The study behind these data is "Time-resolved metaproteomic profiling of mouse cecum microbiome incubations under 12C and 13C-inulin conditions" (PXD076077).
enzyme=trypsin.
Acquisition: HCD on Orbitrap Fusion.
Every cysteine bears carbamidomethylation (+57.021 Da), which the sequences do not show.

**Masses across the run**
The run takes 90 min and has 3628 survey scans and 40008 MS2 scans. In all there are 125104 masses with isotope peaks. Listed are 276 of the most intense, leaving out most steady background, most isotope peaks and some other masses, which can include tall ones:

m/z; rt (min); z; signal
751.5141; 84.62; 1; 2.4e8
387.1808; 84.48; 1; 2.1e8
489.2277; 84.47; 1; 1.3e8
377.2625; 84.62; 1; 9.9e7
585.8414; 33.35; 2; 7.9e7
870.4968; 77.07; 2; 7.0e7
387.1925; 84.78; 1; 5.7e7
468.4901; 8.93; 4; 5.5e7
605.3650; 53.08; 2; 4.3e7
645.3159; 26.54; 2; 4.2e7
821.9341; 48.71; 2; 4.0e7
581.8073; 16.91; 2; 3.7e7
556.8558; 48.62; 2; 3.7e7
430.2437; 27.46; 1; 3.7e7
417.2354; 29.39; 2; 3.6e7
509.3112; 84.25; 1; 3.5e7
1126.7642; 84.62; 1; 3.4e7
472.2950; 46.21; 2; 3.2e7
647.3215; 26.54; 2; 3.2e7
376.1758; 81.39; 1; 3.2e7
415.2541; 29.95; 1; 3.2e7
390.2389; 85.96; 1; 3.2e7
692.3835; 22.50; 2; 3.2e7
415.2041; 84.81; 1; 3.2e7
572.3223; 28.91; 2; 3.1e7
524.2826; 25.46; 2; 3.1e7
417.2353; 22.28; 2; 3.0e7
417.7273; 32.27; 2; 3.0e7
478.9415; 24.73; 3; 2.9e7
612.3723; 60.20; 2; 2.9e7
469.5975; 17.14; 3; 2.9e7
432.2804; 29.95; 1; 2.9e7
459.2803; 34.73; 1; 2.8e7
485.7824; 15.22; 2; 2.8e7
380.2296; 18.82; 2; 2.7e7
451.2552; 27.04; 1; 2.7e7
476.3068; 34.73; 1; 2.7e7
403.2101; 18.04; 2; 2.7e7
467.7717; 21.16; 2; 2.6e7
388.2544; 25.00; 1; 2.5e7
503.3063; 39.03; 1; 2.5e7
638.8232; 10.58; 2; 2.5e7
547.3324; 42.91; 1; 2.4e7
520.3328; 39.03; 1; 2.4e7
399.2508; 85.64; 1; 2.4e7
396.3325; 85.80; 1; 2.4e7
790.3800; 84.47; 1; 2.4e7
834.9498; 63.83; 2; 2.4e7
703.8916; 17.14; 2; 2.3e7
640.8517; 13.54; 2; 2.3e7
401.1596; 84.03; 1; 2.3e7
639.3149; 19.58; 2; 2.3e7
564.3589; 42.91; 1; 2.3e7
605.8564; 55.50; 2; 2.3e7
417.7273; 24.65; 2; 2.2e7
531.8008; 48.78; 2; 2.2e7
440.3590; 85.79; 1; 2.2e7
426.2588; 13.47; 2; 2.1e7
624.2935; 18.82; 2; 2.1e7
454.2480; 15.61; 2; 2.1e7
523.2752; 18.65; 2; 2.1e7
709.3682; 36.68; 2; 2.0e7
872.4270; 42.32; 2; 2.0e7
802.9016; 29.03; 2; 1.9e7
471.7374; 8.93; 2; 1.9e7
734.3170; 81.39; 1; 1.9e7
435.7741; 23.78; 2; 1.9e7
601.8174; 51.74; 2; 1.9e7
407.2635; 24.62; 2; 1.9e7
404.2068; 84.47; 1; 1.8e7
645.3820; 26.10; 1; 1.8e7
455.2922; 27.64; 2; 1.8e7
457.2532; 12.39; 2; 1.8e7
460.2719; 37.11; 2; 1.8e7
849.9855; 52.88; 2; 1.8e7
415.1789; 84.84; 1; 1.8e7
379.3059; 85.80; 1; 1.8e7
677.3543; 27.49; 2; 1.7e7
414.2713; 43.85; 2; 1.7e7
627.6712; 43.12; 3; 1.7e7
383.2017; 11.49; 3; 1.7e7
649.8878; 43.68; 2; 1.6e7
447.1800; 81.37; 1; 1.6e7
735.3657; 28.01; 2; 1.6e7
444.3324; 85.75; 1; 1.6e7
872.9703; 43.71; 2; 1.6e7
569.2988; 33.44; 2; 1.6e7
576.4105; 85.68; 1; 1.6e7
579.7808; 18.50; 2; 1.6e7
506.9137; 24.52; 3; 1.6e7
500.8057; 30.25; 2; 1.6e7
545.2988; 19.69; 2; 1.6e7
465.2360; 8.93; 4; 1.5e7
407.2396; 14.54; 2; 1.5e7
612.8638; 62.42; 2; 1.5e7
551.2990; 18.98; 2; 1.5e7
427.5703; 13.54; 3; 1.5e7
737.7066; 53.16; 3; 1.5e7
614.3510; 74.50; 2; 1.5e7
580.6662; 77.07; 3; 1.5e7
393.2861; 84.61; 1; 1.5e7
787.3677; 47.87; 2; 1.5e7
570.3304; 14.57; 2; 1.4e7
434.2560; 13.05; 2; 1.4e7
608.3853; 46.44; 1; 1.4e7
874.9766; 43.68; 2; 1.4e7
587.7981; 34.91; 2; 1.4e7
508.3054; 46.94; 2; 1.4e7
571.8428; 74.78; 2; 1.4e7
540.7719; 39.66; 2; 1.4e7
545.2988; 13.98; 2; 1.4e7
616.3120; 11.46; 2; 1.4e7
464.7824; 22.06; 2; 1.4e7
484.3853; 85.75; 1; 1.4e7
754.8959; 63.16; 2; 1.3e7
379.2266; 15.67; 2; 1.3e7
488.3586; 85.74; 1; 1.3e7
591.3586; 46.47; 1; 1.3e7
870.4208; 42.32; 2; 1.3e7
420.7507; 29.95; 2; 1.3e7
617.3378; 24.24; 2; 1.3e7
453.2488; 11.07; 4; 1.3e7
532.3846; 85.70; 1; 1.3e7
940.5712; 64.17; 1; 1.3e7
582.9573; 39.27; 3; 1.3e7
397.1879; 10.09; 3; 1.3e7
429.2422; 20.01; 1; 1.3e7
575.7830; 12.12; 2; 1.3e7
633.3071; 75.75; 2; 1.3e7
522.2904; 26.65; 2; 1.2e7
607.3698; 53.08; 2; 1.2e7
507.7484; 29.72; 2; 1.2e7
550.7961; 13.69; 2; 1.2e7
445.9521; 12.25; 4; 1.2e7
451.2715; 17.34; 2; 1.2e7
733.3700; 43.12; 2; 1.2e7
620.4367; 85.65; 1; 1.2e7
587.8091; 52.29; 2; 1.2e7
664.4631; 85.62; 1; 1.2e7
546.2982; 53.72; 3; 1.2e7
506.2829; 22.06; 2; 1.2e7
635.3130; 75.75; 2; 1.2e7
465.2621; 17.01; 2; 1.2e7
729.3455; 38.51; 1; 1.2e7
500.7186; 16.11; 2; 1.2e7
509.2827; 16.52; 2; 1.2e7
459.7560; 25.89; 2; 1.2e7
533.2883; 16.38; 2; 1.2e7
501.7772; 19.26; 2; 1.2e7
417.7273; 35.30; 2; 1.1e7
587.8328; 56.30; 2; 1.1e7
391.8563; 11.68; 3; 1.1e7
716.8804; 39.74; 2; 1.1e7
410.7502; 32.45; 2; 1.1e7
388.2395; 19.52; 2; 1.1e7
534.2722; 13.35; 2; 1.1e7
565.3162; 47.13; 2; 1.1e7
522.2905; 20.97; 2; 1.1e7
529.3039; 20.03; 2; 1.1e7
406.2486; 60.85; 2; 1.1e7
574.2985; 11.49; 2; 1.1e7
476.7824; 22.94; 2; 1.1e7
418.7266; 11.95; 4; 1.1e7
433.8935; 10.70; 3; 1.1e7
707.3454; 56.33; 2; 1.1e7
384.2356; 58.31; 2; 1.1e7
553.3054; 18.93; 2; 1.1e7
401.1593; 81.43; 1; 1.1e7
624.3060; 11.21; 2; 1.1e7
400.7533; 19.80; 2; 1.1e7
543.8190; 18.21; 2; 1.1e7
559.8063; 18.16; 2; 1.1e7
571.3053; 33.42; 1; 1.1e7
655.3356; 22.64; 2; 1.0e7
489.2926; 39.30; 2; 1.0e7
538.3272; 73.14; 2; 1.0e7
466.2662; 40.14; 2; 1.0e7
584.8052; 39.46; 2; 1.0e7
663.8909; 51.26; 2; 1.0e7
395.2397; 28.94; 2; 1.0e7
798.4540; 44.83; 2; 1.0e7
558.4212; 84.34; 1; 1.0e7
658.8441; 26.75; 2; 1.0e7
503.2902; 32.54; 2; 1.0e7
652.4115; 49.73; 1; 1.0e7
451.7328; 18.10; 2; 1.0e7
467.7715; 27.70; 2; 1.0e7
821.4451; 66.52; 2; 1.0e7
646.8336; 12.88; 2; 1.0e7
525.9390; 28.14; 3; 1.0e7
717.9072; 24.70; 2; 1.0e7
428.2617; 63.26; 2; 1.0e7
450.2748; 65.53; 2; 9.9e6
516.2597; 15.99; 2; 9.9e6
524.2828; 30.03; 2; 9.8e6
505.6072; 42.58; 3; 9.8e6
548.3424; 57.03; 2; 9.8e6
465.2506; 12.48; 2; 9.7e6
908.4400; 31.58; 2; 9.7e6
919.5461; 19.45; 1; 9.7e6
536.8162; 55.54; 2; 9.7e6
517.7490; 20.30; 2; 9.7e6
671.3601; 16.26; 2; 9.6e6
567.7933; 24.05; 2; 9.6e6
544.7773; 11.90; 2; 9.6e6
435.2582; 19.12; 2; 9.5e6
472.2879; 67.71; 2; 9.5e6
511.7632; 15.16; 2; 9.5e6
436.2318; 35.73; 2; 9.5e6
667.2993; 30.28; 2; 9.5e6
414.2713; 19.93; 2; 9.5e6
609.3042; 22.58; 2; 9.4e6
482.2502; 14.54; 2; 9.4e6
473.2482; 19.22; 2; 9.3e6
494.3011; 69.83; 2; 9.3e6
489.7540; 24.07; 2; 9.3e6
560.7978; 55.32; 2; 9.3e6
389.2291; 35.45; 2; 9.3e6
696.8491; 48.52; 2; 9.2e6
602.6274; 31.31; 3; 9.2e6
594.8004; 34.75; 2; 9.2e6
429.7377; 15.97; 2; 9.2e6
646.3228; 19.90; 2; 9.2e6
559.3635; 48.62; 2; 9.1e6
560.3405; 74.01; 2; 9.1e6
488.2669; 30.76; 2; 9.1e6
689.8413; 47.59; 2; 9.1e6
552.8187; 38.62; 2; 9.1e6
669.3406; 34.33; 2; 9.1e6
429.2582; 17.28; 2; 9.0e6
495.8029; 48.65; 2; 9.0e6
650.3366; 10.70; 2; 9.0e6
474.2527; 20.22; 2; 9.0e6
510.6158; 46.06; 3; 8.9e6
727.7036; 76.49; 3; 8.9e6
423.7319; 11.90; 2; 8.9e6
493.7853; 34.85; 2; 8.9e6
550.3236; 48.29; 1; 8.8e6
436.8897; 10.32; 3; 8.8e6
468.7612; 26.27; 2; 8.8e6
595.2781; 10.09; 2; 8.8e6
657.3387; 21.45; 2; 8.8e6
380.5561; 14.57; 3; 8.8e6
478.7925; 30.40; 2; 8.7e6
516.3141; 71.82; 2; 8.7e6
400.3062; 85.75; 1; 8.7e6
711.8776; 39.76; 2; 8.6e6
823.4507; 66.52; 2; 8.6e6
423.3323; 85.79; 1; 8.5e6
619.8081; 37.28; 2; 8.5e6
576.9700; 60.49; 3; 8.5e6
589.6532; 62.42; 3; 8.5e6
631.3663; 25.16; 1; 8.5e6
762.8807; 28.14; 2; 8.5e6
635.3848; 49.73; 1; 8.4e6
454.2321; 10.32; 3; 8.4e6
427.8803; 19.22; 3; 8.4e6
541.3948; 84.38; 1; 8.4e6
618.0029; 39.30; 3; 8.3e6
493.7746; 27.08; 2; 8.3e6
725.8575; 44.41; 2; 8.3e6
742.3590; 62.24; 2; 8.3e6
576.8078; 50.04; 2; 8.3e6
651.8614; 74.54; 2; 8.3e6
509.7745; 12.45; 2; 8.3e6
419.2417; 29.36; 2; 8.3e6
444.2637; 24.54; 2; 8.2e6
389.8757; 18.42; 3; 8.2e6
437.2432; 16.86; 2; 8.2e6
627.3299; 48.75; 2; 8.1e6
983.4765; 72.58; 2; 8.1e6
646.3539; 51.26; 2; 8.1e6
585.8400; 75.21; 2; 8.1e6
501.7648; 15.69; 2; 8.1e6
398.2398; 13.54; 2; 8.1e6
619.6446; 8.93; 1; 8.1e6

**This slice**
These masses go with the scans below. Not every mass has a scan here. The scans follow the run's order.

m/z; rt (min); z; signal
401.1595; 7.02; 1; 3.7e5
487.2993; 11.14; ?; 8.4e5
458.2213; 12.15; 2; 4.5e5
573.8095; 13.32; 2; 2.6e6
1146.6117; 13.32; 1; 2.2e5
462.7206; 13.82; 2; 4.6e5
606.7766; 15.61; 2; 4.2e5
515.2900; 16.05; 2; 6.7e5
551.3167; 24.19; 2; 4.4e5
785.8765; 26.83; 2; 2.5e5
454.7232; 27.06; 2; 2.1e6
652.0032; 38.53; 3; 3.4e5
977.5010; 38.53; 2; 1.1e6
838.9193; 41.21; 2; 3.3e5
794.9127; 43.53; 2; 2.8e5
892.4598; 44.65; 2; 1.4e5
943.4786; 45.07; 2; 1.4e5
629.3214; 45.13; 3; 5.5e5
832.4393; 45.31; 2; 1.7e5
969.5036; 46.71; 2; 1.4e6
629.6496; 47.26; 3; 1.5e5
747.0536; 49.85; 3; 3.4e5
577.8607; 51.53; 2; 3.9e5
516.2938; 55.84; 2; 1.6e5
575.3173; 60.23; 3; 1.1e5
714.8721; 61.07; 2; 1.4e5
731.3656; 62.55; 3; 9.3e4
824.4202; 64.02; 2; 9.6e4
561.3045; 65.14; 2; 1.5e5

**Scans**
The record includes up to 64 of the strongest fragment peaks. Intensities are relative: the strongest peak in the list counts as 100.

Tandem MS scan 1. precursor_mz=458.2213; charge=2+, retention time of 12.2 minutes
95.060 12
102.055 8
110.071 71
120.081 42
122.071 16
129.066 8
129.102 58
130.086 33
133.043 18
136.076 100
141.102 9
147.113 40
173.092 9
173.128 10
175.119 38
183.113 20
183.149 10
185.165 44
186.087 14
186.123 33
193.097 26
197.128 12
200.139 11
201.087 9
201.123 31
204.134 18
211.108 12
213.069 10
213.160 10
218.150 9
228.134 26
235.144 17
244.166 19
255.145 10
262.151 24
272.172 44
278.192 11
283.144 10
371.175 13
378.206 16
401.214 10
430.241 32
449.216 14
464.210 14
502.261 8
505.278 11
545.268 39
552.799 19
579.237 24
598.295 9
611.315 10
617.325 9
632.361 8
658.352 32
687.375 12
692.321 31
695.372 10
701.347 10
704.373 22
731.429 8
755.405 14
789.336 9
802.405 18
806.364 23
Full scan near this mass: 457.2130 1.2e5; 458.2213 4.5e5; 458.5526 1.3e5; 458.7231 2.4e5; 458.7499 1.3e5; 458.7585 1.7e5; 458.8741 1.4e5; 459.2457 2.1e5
Potential peptides:
* CPLDSAPR (near certain)
Peak labels: [(272.172, "y_2"), (545.268, "y_5"), (175.119, "y_1"), (658.352, "y_6"), (430.241, "y_4"), (133.043, "a_1"), (378.206, "y_7²⁺"), (449.216, "precursor-H2O²⁺"), (755.405, "y_7"), (371.175, "b_3"), (255.145, "y_2-NH3")]

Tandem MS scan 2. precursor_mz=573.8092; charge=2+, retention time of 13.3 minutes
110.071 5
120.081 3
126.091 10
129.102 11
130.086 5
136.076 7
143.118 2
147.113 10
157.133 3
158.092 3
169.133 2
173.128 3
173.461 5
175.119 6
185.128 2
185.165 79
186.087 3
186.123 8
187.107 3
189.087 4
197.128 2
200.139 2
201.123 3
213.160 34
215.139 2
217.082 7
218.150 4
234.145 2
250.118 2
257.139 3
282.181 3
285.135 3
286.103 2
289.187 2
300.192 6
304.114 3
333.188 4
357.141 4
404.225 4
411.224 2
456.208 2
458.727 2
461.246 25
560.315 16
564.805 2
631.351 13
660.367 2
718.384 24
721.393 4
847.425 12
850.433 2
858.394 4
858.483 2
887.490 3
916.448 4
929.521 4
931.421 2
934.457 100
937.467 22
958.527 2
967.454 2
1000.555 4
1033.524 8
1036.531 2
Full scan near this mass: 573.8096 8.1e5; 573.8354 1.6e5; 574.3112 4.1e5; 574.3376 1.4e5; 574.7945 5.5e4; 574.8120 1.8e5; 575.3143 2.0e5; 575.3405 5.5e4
Potential peptides:
* IVSESAVGAGTR (near certain)
Peak labels: [(934.457, "y_10"), (185.165, "a_2"), (213.160, "b_2"), (461.246, "y_5"), (718.384, "y_8"), (560.315, "y_6"), (631.351, "y_7"), (847.425, "y_9"), (1033.524, "y_11"), (217.082, "SE internal"), (175.119, "y_1"), (300.192, "b_3"), (916.448, "y_10-H2O"), (333.188, "y_3"), (189.087, "SE-CO internal"), (404.225, "y_4"), (304.114, "SES internal"), (187.107, "VS internal"), (282.181, "b_3-H2O"), (158.092, "y_1-NH3"), (186.087, "GAG internal"), (411.224, "b_4-H2O"), (286.103, "SES-H2O internal"), (458.727, "y_10-H2O²⁺"), (564.805, "precursor-H2O²⁺")]

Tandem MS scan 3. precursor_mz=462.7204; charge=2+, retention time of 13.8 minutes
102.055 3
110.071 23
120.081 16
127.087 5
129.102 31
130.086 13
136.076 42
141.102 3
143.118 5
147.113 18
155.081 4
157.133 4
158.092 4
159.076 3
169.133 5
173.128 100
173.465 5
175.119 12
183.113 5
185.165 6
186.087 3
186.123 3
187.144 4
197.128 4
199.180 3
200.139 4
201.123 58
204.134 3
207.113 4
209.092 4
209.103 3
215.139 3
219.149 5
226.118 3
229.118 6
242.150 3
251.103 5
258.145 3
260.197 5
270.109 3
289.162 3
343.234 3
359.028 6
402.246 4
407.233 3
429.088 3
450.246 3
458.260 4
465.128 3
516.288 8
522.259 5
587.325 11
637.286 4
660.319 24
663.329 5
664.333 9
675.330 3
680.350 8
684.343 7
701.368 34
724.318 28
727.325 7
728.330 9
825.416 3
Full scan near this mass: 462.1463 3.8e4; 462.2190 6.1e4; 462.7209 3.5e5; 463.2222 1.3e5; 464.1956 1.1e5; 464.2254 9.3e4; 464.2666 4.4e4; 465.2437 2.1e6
Potential peptides:
* SLSDDM(ox)LK (near certain)
Peak labels: [(173.128, "a_2"), (201.123, "b_2"), (129.102, "y_1-H2O"), (724.318, "y_6"), (660.319, "y_6-CH4SO"), (147.113, "y_1"), (130.086, "y_1-NH3"), (260.197, "y_2"), (522.259, "y_4"), (183.113, "b_2-H2O"), (458.260, "y_4-CH4SO"), (637.286, "y_5"), (465.128, "SDDM(ox) internal"), (343.234, "y_3-CH4SO"), (407.233, "y_3")]

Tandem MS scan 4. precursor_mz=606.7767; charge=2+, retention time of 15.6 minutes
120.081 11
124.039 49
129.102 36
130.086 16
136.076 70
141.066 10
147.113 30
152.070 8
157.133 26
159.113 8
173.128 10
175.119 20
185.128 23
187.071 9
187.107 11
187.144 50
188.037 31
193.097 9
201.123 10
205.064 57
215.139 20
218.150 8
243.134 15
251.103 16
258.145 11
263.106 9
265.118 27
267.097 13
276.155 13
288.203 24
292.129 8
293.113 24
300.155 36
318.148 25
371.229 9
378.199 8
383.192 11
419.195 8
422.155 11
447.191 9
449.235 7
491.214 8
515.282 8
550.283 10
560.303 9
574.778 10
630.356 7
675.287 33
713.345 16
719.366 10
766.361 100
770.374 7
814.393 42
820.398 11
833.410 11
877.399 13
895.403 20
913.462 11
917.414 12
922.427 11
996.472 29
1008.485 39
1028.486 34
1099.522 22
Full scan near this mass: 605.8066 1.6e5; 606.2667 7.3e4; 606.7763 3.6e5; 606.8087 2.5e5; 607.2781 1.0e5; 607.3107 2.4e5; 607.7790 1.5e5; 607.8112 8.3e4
Potential peptides:
* GM(ox)LEPTYEEK (near certain)
Peak labels: [(766.361, "y_6"), (136.076, "Imm-Y"), (205.064, "b_2"), (1008.485, "y_8"), (129.102, "y_1-H2O"), (147.113, "y_1"), (318.148, "b_3"), (895.403, "y_7"), (130.086, "y_1-NH3"), (877.399, "y_7-H2O"), (276.155, "y_2"), (258.145, "y_2-H2O"), (422.155, "YEE internal"), (383.192, "b_4-CH4SO"), (574.778, "precursor-CH4SO²⁺"), (141.066, "b_2-CH4SO"), (447.191, "b_4"), (491.214, "EPTY internal"), (419.195, "a_4")]

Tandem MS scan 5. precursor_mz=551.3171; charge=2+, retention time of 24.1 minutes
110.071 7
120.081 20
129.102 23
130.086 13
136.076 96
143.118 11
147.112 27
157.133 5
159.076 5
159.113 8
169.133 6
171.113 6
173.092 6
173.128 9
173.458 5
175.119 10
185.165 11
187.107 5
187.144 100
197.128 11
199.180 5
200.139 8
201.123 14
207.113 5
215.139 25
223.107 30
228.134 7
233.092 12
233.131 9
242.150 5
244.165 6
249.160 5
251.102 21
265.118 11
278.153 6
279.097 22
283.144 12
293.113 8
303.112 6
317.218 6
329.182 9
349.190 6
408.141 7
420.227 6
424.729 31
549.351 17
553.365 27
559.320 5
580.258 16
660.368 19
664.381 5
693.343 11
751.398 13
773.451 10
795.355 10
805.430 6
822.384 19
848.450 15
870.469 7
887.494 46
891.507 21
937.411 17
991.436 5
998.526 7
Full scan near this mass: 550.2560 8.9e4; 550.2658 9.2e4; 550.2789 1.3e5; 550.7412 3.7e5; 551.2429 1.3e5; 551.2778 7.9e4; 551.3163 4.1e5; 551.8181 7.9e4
Potential peptides:
* TINLTNQGIK (near certain)
Peak labels: [(187.144, "a_2"), (887.494, "y_8"), (147.112, "y_1"), (215.139, "b_2"), (129.102, "y_1-H2O"), (660.368, "y_6"), (130.086, "y_1-NH3"), (197.128, "b_2-H2O"), (773.451, "y_7"), (329.182, "b_3"), (870.469, "y_8-NH3"), (317.218, "y_3"), (559.320, "y_5")]

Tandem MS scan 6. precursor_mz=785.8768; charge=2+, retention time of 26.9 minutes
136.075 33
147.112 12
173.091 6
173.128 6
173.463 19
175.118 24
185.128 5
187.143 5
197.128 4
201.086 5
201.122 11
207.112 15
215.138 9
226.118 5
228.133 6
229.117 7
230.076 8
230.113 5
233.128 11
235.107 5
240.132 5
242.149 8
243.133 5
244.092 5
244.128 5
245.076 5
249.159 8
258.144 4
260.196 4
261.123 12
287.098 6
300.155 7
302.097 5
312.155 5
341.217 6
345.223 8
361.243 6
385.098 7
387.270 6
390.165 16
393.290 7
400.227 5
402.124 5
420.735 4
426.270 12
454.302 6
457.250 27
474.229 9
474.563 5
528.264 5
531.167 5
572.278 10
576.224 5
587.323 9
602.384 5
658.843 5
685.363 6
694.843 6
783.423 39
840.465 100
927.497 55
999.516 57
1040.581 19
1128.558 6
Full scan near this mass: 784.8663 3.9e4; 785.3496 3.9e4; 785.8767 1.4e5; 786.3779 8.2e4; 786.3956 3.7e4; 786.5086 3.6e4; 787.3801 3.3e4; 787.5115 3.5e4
Potential peptides:
* DNGDELSPGVNQAVR (near certain)
Peak labels: [(840.465, "y_8"), (927.497, "y_9"), (175.118, "y_1"), (1040.581, "y_10"), (587.323, "y_5"), (230.076, "b_2"), (345.223, "y_3"), (385.098, "b_4-NH3"), (287.098, "b_3"), (302.097, "GDE internal"), (531.167, "b_5"), (402.124, "b_4"), (420.735, "y_8²⁺")]

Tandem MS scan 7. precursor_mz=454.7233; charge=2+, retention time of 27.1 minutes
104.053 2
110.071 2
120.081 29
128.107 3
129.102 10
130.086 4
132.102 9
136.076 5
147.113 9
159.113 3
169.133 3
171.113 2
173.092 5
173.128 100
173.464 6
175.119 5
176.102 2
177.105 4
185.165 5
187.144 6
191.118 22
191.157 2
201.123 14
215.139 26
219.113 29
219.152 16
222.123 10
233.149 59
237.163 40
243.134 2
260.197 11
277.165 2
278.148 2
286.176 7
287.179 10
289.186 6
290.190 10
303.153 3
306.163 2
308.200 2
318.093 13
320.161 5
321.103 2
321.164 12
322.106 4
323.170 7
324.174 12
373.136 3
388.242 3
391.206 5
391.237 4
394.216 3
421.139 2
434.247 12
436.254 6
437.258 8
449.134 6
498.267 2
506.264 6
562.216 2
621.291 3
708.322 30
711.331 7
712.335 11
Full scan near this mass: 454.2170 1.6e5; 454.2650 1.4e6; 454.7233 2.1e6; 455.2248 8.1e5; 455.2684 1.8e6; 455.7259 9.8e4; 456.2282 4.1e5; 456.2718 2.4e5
Compared with scan 3, the neutral mass is about 15.99 Da lighter. The peaks in common include that scan's b_2, y_1 and y_2. Moved by the same mass: scan 3's y_3 to 391.237, y_4 to 506.264, y_5 to 621.291, y_6 to 708.322.
Potential peptides:
* SLSDDMLK (near certain)
Peak labels: [(173.128, "a_2"), (708.322, "y_6"), (201.123, "b_2"), (318.093, "SDD internal"), (260.197, "y_2"), (129.102, "y_1-H2O"), (147.113, "y_1"), (506.264, "y_4"), (449.134, "SDDM internal"), (130.086, "y_1-NH3"), (391.237, "y_3"), (621.291, "y_5"), (104.053, "Imm-M")]

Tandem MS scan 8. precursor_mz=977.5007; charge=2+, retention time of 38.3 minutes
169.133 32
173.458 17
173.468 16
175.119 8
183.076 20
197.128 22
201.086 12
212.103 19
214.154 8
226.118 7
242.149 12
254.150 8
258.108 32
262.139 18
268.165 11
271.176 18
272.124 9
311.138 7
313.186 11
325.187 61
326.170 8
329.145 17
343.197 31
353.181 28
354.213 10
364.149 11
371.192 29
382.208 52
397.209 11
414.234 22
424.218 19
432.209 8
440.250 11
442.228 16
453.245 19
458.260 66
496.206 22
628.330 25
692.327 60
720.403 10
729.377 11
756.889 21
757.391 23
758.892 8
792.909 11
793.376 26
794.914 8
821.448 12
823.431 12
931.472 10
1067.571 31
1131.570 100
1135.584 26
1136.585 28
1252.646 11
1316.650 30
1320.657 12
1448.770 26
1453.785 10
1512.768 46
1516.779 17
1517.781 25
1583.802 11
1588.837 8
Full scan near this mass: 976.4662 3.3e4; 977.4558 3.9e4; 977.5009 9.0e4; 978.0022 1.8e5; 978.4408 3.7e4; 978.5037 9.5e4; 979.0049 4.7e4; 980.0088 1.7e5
Potential peptides:
* EAGIAPVGQPQITPVSM(ox)DK (near certain)
Peak labels: [(1131.570, "y_10"), (325.187, "APVG internal"), (692.327, "y_6"), (382.208, "PVGQ internal"), (1512.768, "y_14"), (258.108, "b_3"), (343.197, "a_4"), (1067.571, "y_10-CH4SO"), (1316.650, "y_12"), (371.192, "b_4"), (353.181, "b_4-H2O"), (1448.770, "y_14-CH4SO"), (793.376, "y_7"), (628.330, "y_6-CH4SO"), (757.391, "y_14²⁺ M+1"), (414.234, "a_5"), (496.206, "y_4"), (756.889, "y_14²⁺"), (183.076, "b_2-H2O"), (424.218, "b_5-H2O"), (262.139, "y_2"), (442.228, "b_5"), (242.149, "AGI internal"), (201.086, "b_2"), (823.431, "b_9"), (440.250, "PQIT internal"), (268.165, "APV internal"), (1252.646, "y_12-CH4SO"), (1583.802, "y_15"), (729.377, "y_7-CH4SO"), (313.186, "AGIA internal"), (432.209, "y_4-CH4SO"), (254.150, "PVG internal")]

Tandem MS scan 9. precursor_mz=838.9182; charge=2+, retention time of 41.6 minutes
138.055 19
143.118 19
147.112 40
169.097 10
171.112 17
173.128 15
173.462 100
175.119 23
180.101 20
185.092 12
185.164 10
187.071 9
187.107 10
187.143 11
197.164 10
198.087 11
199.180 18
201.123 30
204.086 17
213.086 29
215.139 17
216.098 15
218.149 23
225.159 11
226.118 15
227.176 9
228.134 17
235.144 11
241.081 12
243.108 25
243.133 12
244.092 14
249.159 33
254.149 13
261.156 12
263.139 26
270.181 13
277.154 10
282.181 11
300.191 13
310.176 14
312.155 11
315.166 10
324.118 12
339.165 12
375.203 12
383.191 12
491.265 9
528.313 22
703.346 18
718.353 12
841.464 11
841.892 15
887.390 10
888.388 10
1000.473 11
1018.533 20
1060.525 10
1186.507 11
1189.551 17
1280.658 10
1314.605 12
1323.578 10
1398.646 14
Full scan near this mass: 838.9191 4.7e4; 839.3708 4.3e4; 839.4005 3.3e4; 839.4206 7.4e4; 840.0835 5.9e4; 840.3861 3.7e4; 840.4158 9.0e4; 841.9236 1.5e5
Potential peptides:
* GIFAVEDNKPDCIAK (near certain)
Peak labels: [(147.112, "y_1"), (201.123, "y_2-NH3"), (218.149, "y_2"), (143.118, "a_2"), (703.346, "y_6"), (1189.551, "y_10"), (171.112, "b_2"), (1060.525, "y_9"), (491.265, "y_4")]

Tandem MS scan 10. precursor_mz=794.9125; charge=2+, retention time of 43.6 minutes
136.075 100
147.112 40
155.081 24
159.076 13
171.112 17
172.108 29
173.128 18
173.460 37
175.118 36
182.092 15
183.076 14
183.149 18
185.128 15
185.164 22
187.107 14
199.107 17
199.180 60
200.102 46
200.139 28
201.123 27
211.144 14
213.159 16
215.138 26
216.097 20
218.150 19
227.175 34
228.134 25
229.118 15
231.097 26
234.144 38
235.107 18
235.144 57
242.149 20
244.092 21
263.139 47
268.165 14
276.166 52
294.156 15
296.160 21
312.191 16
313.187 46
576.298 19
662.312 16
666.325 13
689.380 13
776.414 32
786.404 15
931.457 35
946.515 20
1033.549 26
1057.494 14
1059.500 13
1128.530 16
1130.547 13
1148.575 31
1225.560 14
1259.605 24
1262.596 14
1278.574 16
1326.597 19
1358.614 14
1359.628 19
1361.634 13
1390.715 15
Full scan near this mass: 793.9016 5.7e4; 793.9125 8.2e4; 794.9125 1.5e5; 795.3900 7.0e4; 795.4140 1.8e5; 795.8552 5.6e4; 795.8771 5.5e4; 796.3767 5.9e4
Potential peptides:
* QALQDSGLSINDISK (near certain)
Peak labels: [(200.102, "b_2"), (313.187, "b_3"), (147.112, "y_1"), (234.144, "y_2"), (776.414, "y_7"), (1148.575, "y_11"), (172.108, "a_2"), (1033.549, "y_10"), (1259.605, "y_12-NH3"), (296.160, "b_3-NH3"), (946.515, "y_9"), (576.298, "y_5"), (182.092, "b_2-H2O"), (786.404, "precursor-NH3²⁺"), (183.076, "b_2-NH3"), (1225.560, "b_12-NH3"), (689.380, "y_6")]

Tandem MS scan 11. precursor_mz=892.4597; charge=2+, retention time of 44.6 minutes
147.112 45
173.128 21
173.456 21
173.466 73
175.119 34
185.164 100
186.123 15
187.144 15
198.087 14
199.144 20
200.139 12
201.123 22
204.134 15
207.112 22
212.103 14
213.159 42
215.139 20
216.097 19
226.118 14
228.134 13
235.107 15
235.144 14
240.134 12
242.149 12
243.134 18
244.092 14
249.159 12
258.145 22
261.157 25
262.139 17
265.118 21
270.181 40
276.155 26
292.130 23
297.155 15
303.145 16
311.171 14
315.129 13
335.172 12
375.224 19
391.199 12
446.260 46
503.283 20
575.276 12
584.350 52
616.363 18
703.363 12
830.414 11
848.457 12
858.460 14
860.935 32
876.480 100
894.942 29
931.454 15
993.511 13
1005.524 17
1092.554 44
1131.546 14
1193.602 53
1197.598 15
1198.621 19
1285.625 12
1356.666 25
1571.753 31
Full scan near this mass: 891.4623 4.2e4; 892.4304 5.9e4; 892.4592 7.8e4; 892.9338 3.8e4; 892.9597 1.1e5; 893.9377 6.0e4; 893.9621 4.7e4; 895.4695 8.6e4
Potential peptides:
* LVGGTYTSEPYGIAVEK (near certain)
Peak labels: [(185.164, "a_2"), (876.480, "y_8"), (1193.602, "y_11"), (446.260, "y_4"), (147.112, "y_1"), (1092.554, "y_10"), (213.159, "b_2"), (270.181, "b_3"), (1571.753, "y_15"), (276.155, "y_2"), (1356.666, "y_12"), (258.145, "y_2-H2O"), (265.118, "TY internal"), (375.224, "y_3"), (216.097, "GGT internal"), (616.363, "y_6"), (1005.524, "y_9"), (198.087, "GGT-H2O internal"), (242.149, "GIA internal")]

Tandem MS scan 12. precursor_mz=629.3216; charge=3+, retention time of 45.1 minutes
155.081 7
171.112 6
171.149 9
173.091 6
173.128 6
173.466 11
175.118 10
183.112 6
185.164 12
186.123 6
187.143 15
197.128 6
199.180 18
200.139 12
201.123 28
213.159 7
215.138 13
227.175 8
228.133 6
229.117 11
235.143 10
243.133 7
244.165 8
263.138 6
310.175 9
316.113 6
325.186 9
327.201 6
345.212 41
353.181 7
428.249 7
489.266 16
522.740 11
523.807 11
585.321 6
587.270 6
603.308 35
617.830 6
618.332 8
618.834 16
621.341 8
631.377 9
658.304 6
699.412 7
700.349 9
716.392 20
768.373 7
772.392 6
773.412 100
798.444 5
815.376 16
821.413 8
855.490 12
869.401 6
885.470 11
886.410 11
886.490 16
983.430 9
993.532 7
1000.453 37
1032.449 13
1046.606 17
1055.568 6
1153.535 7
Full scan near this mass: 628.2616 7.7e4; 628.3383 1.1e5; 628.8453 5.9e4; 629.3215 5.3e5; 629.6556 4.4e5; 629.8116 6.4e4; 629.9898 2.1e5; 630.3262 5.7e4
Potential peptides:
* DLKDLDDANIGLNGSPTK (near certain)
Peak labels: [(773.412, "y_8"), (345.212, "y_3"), (1000.453, "b_9"), (603.308, "y_6"), (201.123, "a_2"), (716.392, "y_7"), (815.376, "b_7"), (489.266, "y_5"), (886.490, "y_9"), (200.139, "NI-CO internal"), (886.410, "b_8"), (229.117, "b_2"), (983.430, "b_9-NH3"), (700.349, "b_6"), (1153.535, "b_11-NH3"), (228.133, "NI internal"), (171.112, "IG internal"), (585.321, "b_5"), (327.201, "y_3-H2O")]

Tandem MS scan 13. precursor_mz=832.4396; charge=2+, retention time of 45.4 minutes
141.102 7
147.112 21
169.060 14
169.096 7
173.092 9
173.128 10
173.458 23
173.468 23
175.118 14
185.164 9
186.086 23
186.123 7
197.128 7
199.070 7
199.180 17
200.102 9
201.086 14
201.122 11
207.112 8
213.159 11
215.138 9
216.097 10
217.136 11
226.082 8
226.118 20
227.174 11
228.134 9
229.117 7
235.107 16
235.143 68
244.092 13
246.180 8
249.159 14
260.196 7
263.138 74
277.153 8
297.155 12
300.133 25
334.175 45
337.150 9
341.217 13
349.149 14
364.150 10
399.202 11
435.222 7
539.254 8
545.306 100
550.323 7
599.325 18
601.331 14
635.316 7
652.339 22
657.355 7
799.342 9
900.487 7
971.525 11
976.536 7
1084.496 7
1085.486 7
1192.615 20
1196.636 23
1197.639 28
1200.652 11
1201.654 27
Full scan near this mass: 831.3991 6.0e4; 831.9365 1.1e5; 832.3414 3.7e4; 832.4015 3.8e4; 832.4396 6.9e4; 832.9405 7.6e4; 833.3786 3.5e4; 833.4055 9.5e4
Potential peptides: unknown

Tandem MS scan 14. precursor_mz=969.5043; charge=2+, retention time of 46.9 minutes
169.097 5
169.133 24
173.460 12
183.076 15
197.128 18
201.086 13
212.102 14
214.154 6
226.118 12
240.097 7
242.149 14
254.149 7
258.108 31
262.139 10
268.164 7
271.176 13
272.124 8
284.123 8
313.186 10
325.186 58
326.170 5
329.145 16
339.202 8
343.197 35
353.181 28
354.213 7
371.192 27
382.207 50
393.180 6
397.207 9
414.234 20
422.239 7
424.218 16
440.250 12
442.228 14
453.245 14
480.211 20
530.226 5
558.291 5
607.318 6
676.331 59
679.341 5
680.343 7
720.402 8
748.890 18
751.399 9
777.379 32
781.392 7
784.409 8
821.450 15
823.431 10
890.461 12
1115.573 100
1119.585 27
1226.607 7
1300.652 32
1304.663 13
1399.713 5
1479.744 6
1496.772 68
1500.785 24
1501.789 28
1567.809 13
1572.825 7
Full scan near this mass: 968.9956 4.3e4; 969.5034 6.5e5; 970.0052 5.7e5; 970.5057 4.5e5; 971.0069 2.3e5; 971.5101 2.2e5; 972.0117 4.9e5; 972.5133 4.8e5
Compared with scan 8, this peptide measures about 15.99 Da lighter. The peaks in common include that scan's b_2, b_3, b_4, b_5, b_9 and y_2. Shifted by that mass: scan 8's y_4 to 480.211, y_6 to 676.331, y_7 to 777.379, y_10 to 1115.573, y_12 to 1300.652.
Potential peptides:
* EAGIAPVGQPQITPVSMDK (near certain)
Peak labels: [(1115.573, "y_10"), (1496.772, "y_14"), (676.331, "y_6"), (325.186, "APVG internal"), (382.207, "PVGQ internal"), (343.197, "a_4"), (1300.652, "y_12"), (777.379, "y_7"), (258.108, "b_3"), (353.181, "b_4-H2O"), (371.192, "b_4"), (169.133, "PV-CO internal"), (480.211, "y_4"), (414.234, "a_5"), (748.890, "y_14²⁺"), (197.128, "PV internal"), (424.218, "b_5-H2O"), (183.076, "b_2-H2O"), (442.228, "b_5"), (242.149, "QI internal"), (201.086, "b_2"), (1567.809, "y_15"), (440.250, "PQIT internal"), (226.118, "QP internal"), (890.461, "y_8"), (823.431, "b_9"), (262.139, "y_2"), (313.186, "AGIA internal"), (784.409, "y_15²⁺"), (339.202, "PQI internal"), (240.097, "b_3-H2O"), (1226.607, "y_11-NH3"), (254.149, "PVG internal"), (268.164, "APV internal"), (607.318, "PVGQPQ internal"), (1479.744, "y_14-NH3"), (393.180, "y_3"), (214.154, "QI-CO internal"), (169.097, "AP internal"), (558.291, "y_10²⁺"), (530.226, "PVSMD internal"), (1399.713, "y_13")]

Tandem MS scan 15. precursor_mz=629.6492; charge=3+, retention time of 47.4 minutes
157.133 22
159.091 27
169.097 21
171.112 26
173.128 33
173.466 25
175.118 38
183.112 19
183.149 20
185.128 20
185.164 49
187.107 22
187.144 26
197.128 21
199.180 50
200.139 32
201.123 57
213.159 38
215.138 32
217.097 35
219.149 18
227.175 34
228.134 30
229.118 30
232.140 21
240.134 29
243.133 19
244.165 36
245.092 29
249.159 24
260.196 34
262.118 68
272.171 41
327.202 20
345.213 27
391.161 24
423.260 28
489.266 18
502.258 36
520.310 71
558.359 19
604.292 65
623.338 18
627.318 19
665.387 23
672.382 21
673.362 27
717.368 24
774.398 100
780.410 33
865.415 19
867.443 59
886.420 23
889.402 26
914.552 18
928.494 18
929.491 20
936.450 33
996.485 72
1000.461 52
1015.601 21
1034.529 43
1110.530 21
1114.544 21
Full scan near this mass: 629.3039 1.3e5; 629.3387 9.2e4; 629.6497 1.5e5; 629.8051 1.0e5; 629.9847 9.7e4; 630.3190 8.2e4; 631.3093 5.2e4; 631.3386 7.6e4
Compared with scan 12, the neutral mass is about 0.98 Da heavier. Recurring here: that scan's b_2, b_8, b_9, y_3 and y_5. Shifted by that mass: scan 12's y_6 to 604.292, y_7 to 717.368, y_8 to 774.398.
Potential peptides:
* DLKDLDDANIGLN(deam)GSPTK (very likely)
Peak labels: [(774.398, "y_8"), (604.292, "y_6"), (201.123, "a_2"), (1000.461, "b_9"), (229.118, "b_2"), (345.213, "y_3"), (717.368, "y_7"), (886.420, "b_8"), (327.202, "y_3-H2O"), (489.266, "y_5")]

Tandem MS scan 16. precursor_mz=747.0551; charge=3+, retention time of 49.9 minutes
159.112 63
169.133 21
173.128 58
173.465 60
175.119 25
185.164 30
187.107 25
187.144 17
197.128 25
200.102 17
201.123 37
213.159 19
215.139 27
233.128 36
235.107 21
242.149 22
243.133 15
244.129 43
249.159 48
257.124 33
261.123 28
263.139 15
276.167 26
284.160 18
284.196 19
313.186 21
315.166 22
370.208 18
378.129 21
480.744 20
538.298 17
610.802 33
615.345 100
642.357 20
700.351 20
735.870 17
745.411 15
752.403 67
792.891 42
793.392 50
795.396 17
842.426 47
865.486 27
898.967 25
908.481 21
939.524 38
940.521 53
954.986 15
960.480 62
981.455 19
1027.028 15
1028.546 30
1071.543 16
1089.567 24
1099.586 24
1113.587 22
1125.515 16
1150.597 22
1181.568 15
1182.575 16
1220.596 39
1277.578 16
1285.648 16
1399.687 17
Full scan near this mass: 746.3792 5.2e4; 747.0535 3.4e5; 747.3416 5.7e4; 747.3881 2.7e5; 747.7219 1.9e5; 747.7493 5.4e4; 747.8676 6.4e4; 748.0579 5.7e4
Potential peptides:
* SVGAQLVNANGEAYIHPLETR (near certain)
Peak labels: [(615.345, "y_5"), (752.403, "y_6"), (159.112, "a_2"), (793.392, "y_14²⁺ M+1"), (842.426, "y_15²⁺"), (244.129, "b_3"), (792.891, "y_14²⁺"), (257.124, "GAQ internal"), (1028.546, "y_8"), (865.486, "y_7"), (276.167, "y_2"), (175.119, "y_1"), (187.107, "b_2"), (898.967, "y_16²⁺"), (1099.586, "y_9"), (315.166, "b_4"), (313.186, "AQL internal"), (700.351, "y_12²⁺"), (370.208, "GAQL internal"), (538.298, "b_6-H2O"), (735.870, "y_13²⁺"), (1399.687, "y_12"), (1285.648, "y_11"), (1027.028, "y_19²⁺")]

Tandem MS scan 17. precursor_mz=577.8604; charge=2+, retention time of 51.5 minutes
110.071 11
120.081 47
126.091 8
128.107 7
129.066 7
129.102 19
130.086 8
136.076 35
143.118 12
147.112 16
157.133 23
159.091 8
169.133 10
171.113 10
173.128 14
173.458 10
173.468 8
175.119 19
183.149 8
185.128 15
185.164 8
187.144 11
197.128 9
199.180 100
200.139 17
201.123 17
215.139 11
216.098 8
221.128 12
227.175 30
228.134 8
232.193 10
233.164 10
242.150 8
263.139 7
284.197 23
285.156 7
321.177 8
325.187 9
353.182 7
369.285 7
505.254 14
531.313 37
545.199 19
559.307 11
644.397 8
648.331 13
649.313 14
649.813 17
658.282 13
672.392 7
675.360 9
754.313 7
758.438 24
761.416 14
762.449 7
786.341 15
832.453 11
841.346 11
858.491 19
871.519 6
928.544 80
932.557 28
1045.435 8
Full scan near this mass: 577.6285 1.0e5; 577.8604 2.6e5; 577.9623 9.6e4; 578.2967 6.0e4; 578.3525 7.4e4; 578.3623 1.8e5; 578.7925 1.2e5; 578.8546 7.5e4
Potential peptides:
* LIGINLPSTVK (near certain)
Peak labels: [(199.180, "a_2"), (928.544, "y_9"), (531.313, "y_5"), (227.175, "b_2"), (758.438, "y_7"), (284.197, "b_3"), (129.102, "y_1-H2O"), (147.112, "y_1"), (325.187, "NLP internal"), (644.397, "y_6"), (130.086, "y_1-NH3"), (285.156, "GIN internal"), (871.519, "y_8")]

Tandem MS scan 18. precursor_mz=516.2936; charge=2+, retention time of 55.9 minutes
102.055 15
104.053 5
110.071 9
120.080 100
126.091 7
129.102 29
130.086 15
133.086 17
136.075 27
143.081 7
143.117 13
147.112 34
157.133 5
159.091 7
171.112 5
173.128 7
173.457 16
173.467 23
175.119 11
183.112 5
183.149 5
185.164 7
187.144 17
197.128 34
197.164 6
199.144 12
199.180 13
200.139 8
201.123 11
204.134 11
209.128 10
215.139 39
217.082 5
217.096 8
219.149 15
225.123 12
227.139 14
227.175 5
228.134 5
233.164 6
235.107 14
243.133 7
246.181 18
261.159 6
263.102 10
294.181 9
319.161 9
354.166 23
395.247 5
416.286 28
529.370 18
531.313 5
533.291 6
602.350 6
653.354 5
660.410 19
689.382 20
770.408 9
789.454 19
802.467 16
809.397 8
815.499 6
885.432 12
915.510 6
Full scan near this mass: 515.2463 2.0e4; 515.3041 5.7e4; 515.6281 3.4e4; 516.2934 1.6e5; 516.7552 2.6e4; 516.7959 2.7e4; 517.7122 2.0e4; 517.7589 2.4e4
Potential peptides:
* ELEMLGLVK (very likely)
Peak labels: [(215.139, "a_2"), (147.112, "y_1"), (129.102, "y_1-H2O"), (416.286, "y_4"), (354.166, "b_3-H2O"), (789.454, "y_7"), (660.410, "y_6"), (529.370, "y_5"), (246.181, "y_2"), (102.055, "a_1"), (130.086, "y_1-NH3"), (225.123, "b_2-H2O"), (243.133, "b_2"), (104.053, "Imm-M")]

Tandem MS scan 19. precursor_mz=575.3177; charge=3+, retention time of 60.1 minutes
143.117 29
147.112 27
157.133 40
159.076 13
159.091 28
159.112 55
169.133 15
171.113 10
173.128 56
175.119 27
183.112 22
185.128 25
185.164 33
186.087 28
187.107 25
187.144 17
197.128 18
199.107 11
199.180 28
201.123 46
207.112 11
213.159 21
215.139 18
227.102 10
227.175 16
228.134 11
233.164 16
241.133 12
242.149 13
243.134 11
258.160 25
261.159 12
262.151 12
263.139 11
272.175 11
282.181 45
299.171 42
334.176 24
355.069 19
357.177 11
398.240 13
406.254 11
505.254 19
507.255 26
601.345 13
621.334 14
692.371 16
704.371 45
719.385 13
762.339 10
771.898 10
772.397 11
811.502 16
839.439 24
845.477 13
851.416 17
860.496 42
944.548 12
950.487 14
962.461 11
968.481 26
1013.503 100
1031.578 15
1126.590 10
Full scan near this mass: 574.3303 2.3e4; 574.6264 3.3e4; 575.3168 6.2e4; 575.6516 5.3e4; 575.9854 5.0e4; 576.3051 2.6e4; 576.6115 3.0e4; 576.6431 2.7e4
Potential peptides:
* VTVLGQIPEADGLFHK (very likely)
Peak labels: [(1013.503, "y_9"), (173.128, "a_2"), (201.123, "b_2"), (282.181, "b_3-H2O"), (704.371, "y_13-NH3²⁺"), (299.171, "LGQ internal"), (147.112, "y_1"), (507.255, "y_9²⁺"), (183.112, "b_2-H2O"), (601.345, "y_5"), (398.240, "VLGQ internal"), (357.177, "ADGL internal"), (1126.590, "y_10")]

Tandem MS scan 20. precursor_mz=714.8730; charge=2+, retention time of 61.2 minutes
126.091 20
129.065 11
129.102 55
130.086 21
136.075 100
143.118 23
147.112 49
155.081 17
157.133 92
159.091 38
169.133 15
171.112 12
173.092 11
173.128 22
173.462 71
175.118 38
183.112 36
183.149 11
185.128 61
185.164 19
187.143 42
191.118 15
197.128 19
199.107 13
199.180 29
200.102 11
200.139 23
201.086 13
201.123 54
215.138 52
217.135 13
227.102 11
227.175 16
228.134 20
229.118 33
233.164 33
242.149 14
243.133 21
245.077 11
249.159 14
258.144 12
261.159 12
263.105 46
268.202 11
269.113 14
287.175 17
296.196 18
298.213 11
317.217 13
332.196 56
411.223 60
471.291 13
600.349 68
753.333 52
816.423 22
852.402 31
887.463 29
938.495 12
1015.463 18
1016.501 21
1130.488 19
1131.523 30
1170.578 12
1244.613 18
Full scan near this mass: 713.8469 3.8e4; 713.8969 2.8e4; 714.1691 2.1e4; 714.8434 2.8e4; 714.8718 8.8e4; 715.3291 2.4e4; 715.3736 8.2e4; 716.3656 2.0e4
Potential peptides:
* AILDEATDPWGIK (near certain)
Peak labels: [(157.133, "a_2"), (600.349, "y_5"), (185.128, "b_2"), (129.102, "y_1-H2O"), (147.112, "y_1"), (159.091, "Imm-W"), (1131.523, "y_10"), (887.463, "y_8"), (816.423, "y_7"), (1016.501, "y_9"), (130.086, "y_1-NH3"), (1244.613, "y_11"), (317.217, "y_3"), (298.213, "b_3")]

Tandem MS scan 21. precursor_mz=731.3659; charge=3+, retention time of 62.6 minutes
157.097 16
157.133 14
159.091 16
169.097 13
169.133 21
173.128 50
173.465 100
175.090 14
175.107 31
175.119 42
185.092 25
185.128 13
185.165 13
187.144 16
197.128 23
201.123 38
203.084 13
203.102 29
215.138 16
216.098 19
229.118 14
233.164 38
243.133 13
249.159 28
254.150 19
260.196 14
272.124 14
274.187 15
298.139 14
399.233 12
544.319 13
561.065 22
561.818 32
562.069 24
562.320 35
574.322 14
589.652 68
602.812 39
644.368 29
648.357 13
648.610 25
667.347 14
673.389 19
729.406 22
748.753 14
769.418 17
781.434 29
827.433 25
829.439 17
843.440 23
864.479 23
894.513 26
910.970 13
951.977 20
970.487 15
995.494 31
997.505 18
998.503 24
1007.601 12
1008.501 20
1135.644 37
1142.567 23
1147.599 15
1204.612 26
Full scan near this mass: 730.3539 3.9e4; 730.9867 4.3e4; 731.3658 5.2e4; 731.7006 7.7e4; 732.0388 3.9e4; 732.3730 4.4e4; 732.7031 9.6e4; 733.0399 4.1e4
Potential peptides:
* TTSSYDDSSIQILHGLEAVR (near certain)
Peak labels: [(175.119, "y_1"), (175.107, "a_2"), (995.494, "y_18²⁺"), (644.368, "y_6"), (203.102, "b_2"), (781.434, "y_7"), (894.513, "y_8"), (185.092, "b_2-H2O"), (951.977, "y_17²⁺"), (769.418, "y_14²⁺"), (274.187, "y_2"), (272.124, "b_3-H2O"), (1007.601, "y_9")]

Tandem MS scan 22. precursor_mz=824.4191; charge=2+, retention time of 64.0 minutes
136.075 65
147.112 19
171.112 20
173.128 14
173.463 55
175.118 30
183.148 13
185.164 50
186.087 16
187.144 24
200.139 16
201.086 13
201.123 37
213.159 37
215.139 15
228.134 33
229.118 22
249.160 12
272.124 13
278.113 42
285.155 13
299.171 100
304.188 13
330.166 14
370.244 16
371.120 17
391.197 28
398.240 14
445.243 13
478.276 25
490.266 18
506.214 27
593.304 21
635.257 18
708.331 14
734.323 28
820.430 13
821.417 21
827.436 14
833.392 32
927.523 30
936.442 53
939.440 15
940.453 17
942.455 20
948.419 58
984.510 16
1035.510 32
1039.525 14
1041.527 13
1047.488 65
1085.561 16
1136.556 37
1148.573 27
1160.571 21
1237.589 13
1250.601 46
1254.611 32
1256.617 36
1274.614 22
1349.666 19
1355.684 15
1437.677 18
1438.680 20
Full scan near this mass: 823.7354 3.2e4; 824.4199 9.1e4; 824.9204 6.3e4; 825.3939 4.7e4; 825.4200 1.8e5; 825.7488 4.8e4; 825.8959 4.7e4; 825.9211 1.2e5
Potential peptides:
* IGQVNTVDLDDVFGR (near certain)
Peak labels: [(299.171, "b_3"), (936.442, "y_8"), (1250.601, "y_11"), (1136.556, "y_10"), (1035.510, "y_9"), (175.118, "y_1"), (478.276, "y_4"), (821.417, "y_7"), (593.304, "y_5"), (171.112, "b_2"), (1349.666, "y_12"), (370.244, "a_4"), (708.331, "y_6"), (398.240, "b_4"), (285.155, "GQV internal")]

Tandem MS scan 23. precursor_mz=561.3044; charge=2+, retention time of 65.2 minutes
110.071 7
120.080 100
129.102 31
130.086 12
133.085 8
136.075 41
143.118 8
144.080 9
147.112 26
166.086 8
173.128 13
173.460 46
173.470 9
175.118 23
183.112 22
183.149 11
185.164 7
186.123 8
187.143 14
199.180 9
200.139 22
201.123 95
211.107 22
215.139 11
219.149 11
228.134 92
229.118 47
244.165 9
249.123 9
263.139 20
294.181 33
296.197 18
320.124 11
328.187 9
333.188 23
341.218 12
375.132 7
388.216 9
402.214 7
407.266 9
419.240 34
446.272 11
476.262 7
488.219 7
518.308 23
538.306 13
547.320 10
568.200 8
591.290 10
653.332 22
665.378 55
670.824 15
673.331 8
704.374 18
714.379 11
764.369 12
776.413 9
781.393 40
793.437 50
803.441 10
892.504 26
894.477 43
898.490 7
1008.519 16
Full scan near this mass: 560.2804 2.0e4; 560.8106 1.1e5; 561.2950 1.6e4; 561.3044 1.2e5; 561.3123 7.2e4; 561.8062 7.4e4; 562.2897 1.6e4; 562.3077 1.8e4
Potential peptides:
* LNIQDMIFK (near certain)
Peak labels: [(120.080, "Imm-F"), (228.134, "b_2"), (894.477, "y_7"), (781.393, "y_6"), (294.181, "y_2"), (129.102, "y_1-H2O"), (147.112, "y_1"), (200.139, "a_2"), (653.332, "y_5"), (211.107, "b_2-NH3"), (1008.519, "y_8"), (538.306, "y_4"), (130.086, "y_1-NH3"), (764.369, "y_6-NH3"), (341.218, "b_3"), (407.266, "y_3"), (488.219, "IQDM internal"), (375.132, "QDM internal")]

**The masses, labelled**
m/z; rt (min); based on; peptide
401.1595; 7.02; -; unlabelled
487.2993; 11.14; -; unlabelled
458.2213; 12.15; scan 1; CPLDSAPR
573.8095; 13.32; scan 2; IVSESAVGAGTR
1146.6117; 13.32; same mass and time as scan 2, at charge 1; IVSESAVGAGTR
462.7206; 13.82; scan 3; SLSDDM(ox)LK
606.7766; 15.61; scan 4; GM(ox)LEPTYEEK
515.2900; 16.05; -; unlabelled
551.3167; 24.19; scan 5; TINLTNQGIK
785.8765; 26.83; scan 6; DNGDELSPGVNQAVR
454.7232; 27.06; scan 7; SLSDDMLK
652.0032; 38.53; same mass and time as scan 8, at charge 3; EAGIAPVGQPQITPVSM(ox)DK
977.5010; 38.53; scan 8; EAGIAPVGQPQITPVSM(ox)DK
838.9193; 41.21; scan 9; GIFAVEDNKPDCIAK
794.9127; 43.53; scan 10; QALQDSGLSINDISK
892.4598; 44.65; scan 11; LVGGTYTSEPYGIAVEK
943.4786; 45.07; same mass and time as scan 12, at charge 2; DLKDLDDANIGLNGSPTK
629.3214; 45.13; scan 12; DLKDLDDANIGLNGSPTK
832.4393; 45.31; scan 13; unlabelled
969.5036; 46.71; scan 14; EAGIAPVGQPQITPVSMDK
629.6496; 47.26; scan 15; DLKDLDDANIGLN(deam)GSPTK
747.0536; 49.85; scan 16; SVGAQLVNANGEAYIHPLETR
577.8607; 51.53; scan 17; LIGINLPSTVK
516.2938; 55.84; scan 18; ELEMLGLVK
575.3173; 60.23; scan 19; VTVLGQIPEADGLFHK
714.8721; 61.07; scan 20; AILDEATDPWGIK
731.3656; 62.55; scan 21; TTSSYDDSSIQILHGLEAVR
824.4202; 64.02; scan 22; IGQVNTVDLDDVFGR
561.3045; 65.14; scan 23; LNIQDMIFK